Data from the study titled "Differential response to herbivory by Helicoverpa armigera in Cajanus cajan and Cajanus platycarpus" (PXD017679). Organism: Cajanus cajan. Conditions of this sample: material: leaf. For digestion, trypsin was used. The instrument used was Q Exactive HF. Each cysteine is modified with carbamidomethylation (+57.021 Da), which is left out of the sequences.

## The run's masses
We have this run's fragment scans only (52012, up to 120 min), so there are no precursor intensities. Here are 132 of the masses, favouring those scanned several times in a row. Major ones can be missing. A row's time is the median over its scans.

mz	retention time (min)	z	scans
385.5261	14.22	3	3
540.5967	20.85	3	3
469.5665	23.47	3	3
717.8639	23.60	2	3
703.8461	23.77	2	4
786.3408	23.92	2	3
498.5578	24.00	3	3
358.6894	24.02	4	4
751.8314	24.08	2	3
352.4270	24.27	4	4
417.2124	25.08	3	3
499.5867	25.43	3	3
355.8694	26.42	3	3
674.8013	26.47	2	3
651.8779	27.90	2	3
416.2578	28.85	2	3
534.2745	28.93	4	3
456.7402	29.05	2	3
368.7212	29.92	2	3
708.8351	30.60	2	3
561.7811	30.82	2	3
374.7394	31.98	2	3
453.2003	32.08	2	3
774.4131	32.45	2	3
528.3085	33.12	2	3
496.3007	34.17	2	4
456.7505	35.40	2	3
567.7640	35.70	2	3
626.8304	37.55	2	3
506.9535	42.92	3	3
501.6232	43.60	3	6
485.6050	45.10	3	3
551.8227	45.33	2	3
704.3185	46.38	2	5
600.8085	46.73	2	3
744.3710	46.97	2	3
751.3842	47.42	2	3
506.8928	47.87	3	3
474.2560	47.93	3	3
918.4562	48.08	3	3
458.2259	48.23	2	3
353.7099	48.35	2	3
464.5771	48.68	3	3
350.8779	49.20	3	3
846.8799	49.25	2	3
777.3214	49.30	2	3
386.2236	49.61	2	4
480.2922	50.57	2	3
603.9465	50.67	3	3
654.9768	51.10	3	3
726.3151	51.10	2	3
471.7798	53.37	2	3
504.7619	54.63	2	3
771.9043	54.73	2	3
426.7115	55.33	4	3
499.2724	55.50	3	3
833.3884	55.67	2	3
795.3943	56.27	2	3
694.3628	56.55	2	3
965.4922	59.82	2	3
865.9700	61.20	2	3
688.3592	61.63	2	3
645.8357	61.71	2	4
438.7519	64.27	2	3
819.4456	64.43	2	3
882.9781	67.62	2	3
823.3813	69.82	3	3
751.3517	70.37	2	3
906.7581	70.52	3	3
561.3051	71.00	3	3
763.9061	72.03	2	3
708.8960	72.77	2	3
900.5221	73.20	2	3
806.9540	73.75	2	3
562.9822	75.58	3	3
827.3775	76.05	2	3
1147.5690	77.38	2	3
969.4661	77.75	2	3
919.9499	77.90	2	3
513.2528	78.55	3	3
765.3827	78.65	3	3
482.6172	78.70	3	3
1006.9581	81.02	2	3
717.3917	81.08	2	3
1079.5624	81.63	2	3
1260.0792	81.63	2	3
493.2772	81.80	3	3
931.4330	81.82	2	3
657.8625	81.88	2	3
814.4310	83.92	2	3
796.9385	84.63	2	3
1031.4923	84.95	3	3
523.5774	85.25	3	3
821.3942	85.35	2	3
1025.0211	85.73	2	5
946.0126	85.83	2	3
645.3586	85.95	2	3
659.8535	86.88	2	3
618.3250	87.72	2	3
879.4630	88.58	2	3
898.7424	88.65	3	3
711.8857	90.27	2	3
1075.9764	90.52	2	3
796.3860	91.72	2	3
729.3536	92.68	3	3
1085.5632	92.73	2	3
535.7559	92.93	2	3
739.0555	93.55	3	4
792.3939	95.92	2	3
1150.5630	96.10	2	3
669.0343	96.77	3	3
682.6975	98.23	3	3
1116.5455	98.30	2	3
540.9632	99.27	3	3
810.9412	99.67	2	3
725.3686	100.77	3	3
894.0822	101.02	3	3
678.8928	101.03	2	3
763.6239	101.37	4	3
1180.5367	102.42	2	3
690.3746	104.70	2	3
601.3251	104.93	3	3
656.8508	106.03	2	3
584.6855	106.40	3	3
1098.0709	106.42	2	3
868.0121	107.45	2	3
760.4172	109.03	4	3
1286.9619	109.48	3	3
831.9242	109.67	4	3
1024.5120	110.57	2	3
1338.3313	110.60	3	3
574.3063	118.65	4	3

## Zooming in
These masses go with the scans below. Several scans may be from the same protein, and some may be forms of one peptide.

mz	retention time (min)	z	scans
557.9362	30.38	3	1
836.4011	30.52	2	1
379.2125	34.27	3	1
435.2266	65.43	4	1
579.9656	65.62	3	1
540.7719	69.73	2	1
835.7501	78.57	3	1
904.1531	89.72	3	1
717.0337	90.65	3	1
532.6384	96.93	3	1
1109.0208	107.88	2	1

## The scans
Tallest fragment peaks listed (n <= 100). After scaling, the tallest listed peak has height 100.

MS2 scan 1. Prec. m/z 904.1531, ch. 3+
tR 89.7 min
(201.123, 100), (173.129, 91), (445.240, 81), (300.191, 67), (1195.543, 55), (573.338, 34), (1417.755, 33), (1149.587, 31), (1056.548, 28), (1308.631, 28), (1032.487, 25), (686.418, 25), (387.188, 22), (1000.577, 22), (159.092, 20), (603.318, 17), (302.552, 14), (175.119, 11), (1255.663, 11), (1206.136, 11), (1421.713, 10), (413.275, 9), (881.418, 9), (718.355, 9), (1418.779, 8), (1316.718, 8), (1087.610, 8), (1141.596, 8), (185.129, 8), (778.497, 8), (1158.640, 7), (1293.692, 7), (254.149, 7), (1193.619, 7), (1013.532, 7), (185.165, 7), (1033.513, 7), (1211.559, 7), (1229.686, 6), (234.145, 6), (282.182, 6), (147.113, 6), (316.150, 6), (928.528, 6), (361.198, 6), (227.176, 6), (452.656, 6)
Proposed peptide: TVVLWSIEDHITSAASGGSIIKPNSK
P(correct): 0.99
Close rivals: nothing close
What each peak is:
201.123,b2
173.129,a2
445.240,y4
300.191,b3
573.338,y5
1417.755,y15
1149.587,y22 2+
1056.548,y21 2+
686.418,y6
1000.577,y10
159.092,immonium W
1255.663,y24 2+
1206.136,y23 2+
413.275,b4
1316.718,y14
1087.610,y11
1158.640,y12
1293.692,b11
1229.686,y13
234.145,y2
282.182,b3-H2O
147.113,y1
227.176,II internal

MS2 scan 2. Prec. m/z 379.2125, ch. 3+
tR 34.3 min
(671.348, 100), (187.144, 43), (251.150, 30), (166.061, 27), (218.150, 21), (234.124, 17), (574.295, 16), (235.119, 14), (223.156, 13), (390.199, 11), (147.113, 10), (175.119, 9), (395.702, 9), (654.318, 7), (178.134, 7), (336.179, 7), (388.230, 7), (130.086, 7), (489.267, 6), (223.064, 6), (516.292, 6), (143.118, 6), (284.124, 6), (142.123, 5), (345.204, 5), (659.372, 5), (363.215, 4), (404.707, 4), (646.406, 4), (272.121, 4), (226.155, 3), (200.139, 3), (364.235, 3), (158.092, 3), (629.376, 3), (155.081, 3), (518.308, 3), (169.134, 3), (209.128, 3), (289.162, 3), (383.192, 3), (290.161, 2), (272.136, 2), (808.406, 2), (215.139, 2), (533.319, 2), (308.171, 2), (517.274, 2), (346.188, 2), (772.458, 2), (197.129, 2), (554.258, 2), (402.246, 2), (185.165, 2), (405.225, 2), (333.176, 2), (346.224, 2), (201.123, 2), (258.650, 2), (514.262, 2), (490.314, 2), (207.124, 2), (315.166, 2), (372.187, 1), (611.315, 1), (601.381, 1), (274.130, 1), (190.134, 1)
Proposed peptide: TIIHPGEVNR
P(correct): 0.99
Close rivals: nothing close
What each peak is:
671.348,y6
187.144,a2
251.150,IH internal
574.295,y5
235.119,HP internal
223.156,IH-CO internal
175.119,y1
395.702,y7-H2O 2+
654.318,y6-NH3
336.179,y6 2+
388.230,y3
284.124,PGE internal
404.707,y7 2+
364.235,IIH internal
158.092,y1-NH3
155.081,PG internal
289.162,y2
383.192,PGEV internal
272.136,y2-NH3
808.406,y7
215.139,b2
517.274,y4
197.129,b2-H2O
405.225,IHPG internal
207.124,HP-CO internal
Further peaks fit a co-eluting peptide: KPHLGLVGDAK, charge 3, m/z 378.89; its peaks: y1 147.113, y2 218.150, b2 226.155, y3 333.176, b3 363.215, y4 390.199, y5 489.267, b5 533.319, b6 646.406, y7 659.372, y8 772.458

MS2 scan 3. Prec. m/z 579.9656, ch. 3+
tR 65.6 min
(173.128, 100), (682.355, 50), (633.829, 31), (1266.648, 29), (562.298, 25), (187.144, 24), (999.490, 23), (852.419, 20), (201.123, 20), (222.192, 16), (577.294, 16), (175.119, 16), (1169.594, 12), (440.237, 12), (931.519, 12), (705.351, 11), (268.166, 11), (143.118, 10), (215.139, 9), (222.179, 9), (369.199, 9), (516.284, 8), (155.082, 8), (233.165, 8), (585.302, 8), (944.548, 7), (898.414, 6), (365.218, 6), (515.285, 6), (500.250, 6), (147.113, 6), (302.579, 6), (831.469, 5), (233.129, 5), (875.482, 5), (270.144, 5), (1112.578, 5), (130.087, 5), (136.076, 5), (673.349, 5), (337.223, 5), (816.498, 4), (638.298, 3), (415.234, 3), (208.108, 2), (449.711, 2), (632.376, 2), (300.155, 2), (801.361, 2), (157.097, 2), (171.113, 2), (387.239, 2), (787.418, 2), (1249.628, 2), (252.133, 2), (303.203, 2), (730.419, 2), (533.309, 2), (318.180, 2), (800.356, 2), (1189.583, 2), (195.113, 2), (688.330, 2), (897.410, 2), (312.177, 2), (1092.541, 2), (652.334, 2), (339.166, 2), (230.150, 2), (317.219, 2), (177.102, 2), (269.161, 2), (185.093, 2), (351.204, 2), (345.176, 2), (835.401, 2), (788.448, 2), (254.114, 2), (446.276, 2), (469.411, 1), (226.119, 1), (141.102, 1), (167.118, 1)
Proposed peptide: SISSPPGLFFQHAGHR
P(correct): 0.99
Close rivals: nothing close
What each peak is:
173.128,a2
682.355,y12 2+
633.829,y11 2+
1266.648,y11
562.298,PGLFF internal
999.490,y8
852.419,y7
201.123,b2
577.294,y5
175.119,y1
1169.594,y10
440.237,y4
705.351,y6
268.166,PGL internal
143.118,GL-CO internal
369.199,y3
155.082,PG internal
585.302,y10 2+
365.218,PPGL internal
500.250,y8 2+
270.144,b3-H2O
1112.578,y9
415.234,PGLF internal
157.097,SP-CO internal
171.113,GL internal
1249.628,y11-NH3
252.133,PPG internal
318.180,GLF internal
195.113,PP internal
688.330,y6-NH3
312.177,y2
339.166,SPPG internal
185.093,SP internal
835.401,y7-NH3
167.118,PP-CO internal
Further peaks fit a co-eluting peptide: TKDAIVSWIK, charge 2, m/z 580.84; its peaks: y1 147.113, b2 230.150, b3 345.176, y3 446.276, y4 533.309, y5 632.376, y7 816.498, y8 931.519

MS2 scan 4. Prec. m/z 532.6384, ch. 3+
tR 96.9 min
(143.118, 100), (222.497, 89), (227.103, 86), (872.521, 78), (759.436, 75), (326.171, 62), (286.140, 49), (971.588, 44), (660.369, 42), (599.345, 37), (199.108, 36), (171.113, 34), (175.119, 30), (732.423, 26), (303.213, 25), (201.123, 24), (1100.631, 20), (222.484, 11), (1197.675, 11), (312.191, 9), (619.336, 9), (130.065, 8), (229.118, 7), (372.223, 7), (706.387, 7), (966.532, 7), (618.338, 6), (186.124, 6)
Proposed peptide: GLDLPEVLVEVEKR
P(correct): 0.99
Close rivals: nothing close
What each peak is:
143.118,a2
227.103,PE internal
872.521,y7
759.436,y6
326.171,DLP internal
286.140,b3
971.588,y8
660.369,y5
599.345,y10 2+
199.108,PE-CO internal
171.113,b2
175.119,y1
303.213,y2
201.123,LD-CO internal
1100.631,y9
1197.675,y10
229.118,LD internal

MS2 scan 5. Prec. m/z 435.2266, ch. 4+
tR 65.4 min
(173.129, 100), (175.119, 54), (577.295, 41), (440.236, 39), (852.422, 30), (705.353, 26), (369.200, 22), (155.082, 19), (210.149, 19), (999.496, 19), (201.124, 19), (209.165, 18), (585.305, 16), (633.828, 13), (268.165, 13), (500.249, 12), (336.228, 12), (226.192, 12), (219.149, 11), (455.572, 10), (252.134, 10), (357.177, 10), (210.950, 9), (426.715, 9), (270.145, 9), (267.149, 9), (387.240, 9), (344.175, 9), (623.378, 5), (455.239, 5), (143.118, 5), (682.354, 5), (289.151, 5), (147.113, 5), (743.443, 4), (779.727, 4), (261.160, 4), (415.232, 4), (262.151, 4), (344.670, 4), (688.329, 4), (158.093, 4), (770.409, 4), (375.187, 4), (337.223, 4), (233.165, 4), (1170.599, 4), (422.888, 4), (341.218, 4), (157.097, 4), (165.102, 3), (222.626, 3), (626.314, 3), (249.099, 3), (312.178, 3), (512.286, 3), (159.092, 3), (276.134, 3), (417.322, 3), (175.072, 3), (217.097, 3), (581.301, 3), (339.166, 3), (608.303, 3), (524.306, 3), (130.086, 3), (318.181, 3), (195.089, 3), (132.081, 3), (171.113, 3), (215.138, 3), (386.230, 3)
Same neutral mass as scan 3, in a different charge state and at about the same time. Recurring here: that scan's y5, y6, y7, y8, y8 2+, y10 2+, y11 2+ and y12 2+.
Proposed peptide: SISSPPGLFFQHAGHR
P(correct): 0.99
Close rivals: nothing close
What each peak is:
173.129,a2
175.119,y1
577.295,y5
440.236,y4
852.422,y7
705.353,y6
369.200,y3
155.082,PG internal
999.496,y8
201.124,b2
585.305,y10 2+
633.828,y11 2+
268.165,PGL internal
500.249,y8 2+
252.134,PPG internal
357.177,b4-H2O
426.715,y7 2+
270.145,b3-H2O
455.239,y12 3+
143.118,GL-CO internal
682.354,y12 2+
289.151,y5 2+
261.160,LF internal
415.232,PGLF internal
344.670,y6-NH3 2+
688.329,y6-NH3
158.093,y1-NH3
375.187,b4
233.165,LF-CO internal
422.888,y11 3+
626.314,b7
312.178,y2
512.286,PPGLF internal
276.134,FQ internal
175.072,SS internal
339.166,SPPG internal
608.303,b7-H2O
318.181,GLF internal
195.089,GH internal
171.113,GL internal

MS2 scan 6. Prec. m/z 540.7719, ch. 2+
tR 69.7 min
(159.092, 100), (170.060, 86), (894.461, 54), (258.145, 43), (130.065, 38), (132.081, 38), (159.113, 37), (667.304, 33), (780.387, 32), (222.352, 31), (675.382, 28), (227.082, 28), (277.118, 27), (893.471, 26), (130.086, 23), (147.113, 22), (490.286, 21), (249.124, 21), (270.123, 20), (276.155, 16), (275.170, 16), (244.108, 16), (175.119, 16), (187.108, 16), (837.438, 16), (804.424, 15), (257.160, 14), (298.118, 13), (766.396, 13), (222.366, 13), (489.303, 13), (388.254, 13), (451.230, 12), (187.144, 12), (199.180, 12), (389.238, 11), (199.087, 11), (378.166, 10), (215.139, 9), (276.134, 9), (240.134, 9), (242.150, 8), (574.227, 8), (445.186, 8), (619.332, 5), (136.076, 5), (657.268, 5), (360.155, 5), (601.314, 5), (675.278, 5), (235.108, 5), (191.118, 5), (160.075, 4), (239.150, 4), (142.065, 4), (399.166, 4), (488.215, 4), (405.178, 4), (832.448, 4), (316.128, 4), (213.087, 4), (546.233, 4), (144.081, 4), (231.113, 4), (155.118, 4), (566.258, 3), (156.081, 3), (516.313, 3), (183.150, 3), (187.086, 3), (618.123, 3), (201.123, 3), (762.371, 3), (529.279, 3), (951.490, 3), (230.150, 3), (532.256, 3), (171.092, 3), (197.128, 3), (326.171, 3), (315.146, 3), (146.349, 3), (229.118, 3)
Proposed peptide: WGAFETLEK
P(correct): 0.99
Close rivals: nothing close
What each peak is:
159.092,immonium W
894.461,y8
258.145,y2-H2O
130.086,y1-NH3
147.113,y1
490.286,y4
276.155,y2
244.108,b2
837.438,y7
766.396,y6
389.238,y3
378.166,FET internal
276.134,GAF internal
619.332,y5
360.155,FET-H2O internal
601.314,y5-H2O
405.178,GAFE internal
532.256,precursor-NH3 2+
315.146,b3
Further peaks fit a co-eluting peptide: SVILTDFER, charge 2, m/z 540.29; its peaks: y1 175.119, b2 187.108, y3 451.230, y4 566.258, y5 667.304, y6 780.387, y7 893.471

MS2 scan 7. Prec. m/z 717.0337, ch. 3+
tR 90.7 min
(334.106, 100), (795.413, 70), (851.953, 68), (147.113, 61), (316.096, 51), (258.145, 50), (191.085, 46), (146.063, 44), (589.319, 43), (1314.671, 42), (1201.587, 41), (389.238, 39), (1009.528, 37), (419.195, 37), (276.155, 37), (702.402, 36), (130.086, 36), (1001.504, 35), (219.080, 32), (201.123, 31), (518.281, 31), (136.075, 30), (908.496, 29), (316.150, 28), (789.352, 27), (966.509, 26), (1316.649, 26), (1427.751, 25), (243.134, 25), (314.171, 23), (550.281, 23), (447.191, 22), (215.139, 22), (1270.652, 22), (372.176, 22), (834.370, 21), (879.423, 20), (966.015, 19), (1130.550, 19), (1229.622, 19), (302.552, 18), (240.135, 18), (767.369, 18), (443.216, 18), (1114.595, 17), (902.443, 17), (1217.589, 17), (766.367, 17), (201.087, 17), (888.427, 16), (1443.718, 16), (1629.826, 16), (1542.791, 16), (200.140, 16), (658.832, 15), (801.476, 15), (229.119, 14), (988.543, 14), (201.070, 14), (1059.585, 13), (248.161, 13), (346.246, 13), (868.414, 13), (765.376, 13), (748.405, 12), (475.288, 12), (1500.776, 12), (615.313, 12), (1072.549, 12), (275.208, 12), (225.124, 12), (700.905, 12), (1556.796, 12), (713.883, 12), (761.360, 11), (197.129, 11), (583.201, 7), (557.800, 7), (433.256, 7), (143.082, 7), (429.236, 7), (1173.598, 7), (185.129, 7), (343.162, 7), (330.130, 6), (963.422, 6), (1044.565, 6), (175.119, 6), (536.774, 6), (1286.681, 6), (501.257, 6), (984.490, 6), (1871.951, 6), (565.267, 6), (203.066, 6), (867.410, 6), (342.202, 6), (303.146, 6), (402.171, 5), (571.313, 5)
Proposed peptide: MSDLIYRPENEVLAELEK
P(correct): 0.99
Close rivals: nothing close
What each peak is:
334.106,b3
795.413,y13 2+
851.953,y14 2+
147.113,y1
316.096,b3-H2O
258.145,y2-H2O
191.085,a2
589.319,y5
389.238,y3
1009.528,y17 2+
419.195,a4
276.155,y2
702.402,y6
130.086,y1-NH3
219.080,b2
201.123,DL-CO internal
518.281,y4
136.075,immonium Y
908.496,y15 2+
316.150,SDL internal
966.509,y16 2+ isotope
243.134,EL internal
314.171,LAE internal
447.191,b4
215.139,EL-CO internal
1270.652,y11
372.176,ELE internal
966.015,y16 2+
443.216,AELE internal
201.087,AE internal
801.476,y7
229.119,DL internal
201.070,b2-H2O
225.124,EL-H2O internal
713.883,y12 2+
433.256,IYR internal
429.236,SDLI internal
1173.598,y10
185.129,LA internal
343.162,NEV internal
1044.565,y9
501.257,y4-NH3
203.066,SD internal
342.202,DLI internal
571.313,y5-H2O

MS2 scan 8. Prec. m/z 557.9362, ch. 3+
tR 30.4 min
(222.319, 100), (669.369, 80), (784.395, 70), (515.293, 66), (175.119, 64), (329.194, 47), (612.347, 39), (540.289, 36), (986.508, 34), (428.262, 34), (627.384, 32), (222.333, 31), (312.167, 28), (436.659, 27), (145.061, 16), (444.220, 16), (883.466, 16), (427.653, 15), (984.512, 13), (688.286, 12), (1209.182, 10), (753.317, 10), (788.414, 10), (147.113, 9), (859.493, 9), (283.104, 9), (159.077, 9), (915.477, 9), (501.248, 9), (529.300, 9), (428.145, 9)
Proposed peptide: SGEGNDKTVDGPSVGPR
P(correct): 0.99
Close rivals: nothing close
What each peak is:
669.369,y7
784.395,y8
515.293,y5
175.119,y1
329.194,y3
612.347,y6
428.262,y4
312.167,y3-NH3
145.061,b2
883.466,y9
984.512,y10
688.286,b7
428.145,b5-NH3

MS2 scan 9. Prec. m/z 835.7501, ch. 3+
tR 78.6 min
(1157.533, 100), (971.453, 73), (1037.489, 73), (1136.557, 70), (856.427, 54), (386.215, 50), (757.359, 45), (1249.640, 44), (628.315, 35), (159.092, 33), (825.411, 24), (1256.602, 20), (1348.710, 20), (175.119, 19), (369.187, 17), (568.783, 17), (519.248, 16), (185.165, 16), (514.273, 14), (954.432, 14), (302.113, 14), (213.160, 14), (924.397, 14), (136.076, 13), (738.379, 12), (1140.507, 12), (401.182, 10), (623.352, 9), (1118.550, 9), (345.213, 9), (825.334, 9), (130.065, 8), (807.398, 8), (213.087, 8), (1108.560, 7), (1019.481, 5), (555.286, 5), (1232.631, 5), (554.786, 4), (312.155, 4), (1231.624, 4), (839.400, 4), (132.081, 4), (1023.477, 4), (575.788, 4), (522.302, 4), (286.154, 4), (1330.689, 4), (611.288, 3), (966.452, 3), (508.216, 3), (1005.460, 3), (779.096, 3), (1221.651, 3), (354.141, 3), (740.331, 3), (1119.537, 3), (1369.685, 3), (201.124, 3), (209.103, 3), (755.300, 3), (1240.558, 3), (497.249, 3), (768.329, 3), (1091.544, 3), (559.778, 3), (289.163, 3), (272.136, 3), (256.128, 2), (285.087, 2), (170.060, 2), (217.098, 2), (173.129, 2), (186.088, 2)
Proposed peptide: IVATHTDSPDVLVWDVENQPNR
P(correct): 0.99
Close rivals: nothing close
What each peak is:
1157.533,y9
971.453,y8
1037.489,b10
1136.557,b11
856.427,y7
386.215,y3
757.359,y6
1249.640,b12
628.315,y5
159.092,immonium W
825.411,b8
1256.602,y10
1348.710,b13
175.119,y1
369.187,y3-NH3
568.783,b11 2+
519.248,b10 2+
185.165,a2
514.273,y4
954.432,y8-NH3
302.113,WD internal
213.160,b2
738.379,b7
1140.507,y9-NH3
401.182,VWD internal
623.352,b6
1118.550,b11-H2O
807.398,b8-H2O
213.087,PD internal
1108.560,a11
1019.481,b10-H2O
1232.631,b12-H2O isotope
312.155,PDV internal
1231.624,b12-H2O
839.400,y7-NH3
522.302,b5
286.154,VW internal
1330.689,b13-H2O
611.288,y5-NH3
1221.651,a12
354.141,HTD internal
740.331,y6-NH3
1369.685,y11
497.249,y4-NH3
559.778,b11-H2O 2+
289.163,y2
272.136,y2-NH3

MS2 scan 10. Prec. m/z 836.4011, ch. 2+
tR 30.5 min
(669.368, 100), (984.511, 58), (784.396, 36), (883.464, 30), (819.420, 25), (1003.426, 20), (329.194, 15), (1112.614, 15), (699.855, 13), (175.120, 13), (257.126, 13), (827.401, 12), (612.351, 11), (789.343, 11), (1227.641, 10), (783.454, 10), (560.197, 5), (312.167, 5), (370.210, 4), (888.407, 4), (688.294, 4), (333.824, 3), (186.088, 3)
Same neutral mass as scan 8, in a different charge state and at about the same time. The peaks in common include that scan's b7, y1, y3, y6, y7, y8, y9 and y10.
Proposed peptide: SGEGNDKTVDGPSVGPR
P(correct): 0.99
Close rivals: nothing close
What each peak is:
669.368,y7
984.511,y10
784.396,y8
883.464,y9
1003.426,b10
329.194,y3
1112.614,y11
699.855,y14 2+
175.120,y1
827.401,precursor-H2O 2+
612.351,y6
789.343,b8
1227.641,y12
560.197,b6
312.167,y3-NH3
888.407,b9
688.294,b7

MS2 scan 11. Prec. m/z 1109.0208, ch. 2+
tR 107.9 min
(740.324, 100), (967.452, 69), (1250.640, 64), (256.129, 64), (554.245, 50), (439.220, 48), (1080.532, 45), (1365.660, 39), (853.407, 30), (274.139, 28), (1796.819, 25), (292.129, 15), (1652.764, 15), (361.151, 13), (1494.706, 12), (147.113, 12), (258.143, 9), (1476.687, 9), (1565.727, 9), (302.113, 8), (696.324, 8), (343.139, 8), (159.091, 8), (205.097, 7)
Proposed peptide: SSVFGSSAEDGLLNIWDYEK
P(correct): 0.99
Close rivals: nothing close
What each peak is:
740.324,y5
967.452,y7
1250.640,y10
256.129,b3-H2O
554.245,y4
439.220,y3
1080.532,y8
1365.660,y11
853.407,y6
274.139,b3
1796.819,y16
292.129,FGS internal
1652.764,y14
1494.706,y12
147.113,y1
258.143,y2-H2O
1476.687,y12-H2O
302.113,WD internal
159.091,immonium W
205.097,FG internal

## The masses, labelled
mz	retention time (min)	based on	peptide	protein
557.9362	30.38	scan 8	SGEGNDKTVDGPSVGPR	WD-40 repeat-containing protein MSI4 (A0A151SWX9)
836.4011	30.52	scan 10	SGEGNDKTVDGPSVGPR	WD-40 repeat-containing protein MSI4 (A0A151SWX9)
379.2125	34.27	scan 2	TIIHPGEVNR	WD-40 repeat-containing protein MSI4 (A0A151SWX9)
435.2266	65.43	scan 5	SISSPPGLFFQHAGHR	WD-40 repeat-containing protein MSI4 (A0A151SWX9)
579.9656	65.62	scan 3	SISSPPGLFFQHAGHR	WD-40 repeat-containing protein MSI4 (A0A151SWX9)
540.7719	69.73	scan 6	WGAFETLEK	Inositol-1,4,5-trisphosphate 5-phosphatase 4 (A0A151U2D2)
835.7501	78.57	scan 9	IVATHTDSPDVLVWDVENQPNR	WD-40 repeat-containing protein MSI4 (A0A151SWX9)
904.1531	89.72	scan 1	TVVLWSIEDHITSAASGGSIIKPNSK	WD-40 repeat-containing protein MSI4 (A0A151SWX9)
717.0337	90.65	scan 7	MSDLIYRPENEVLAELEK	WD-40 repeat-containing protein MSI4 (A0A151SWX9)
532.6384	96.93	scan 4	GLDLPEVLVEVEKR	Inositol-1,4,5-trisphosphate 5-phosphatase 4 (A0A151U2D2)
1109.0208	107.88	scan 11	SSVFGSSAEDGLLNIWDYEK	WD-40 repeat-containing protein MSI4 (A0A151SWX9)

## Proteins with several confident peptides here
- Scans 1, 2, 3, 5, 7, 8, 9, 10 and 11: 7 peptides of WD-40 repeat-containing protein MSI4 (KK1_014737, A0A151SWX9). These scans cover residues 139-148, 158-179, 222-264, 378-397, 408-423 and 460-477 of its 491 residues.
- Scans 4 and 6: 2 peptides of Inositol-1,4,5-trisphosphate 5-phosphatase 4 (KK1_006012, A0A151U2D2). These scans cover residues 231-239 and 385-398 of its 522 residues.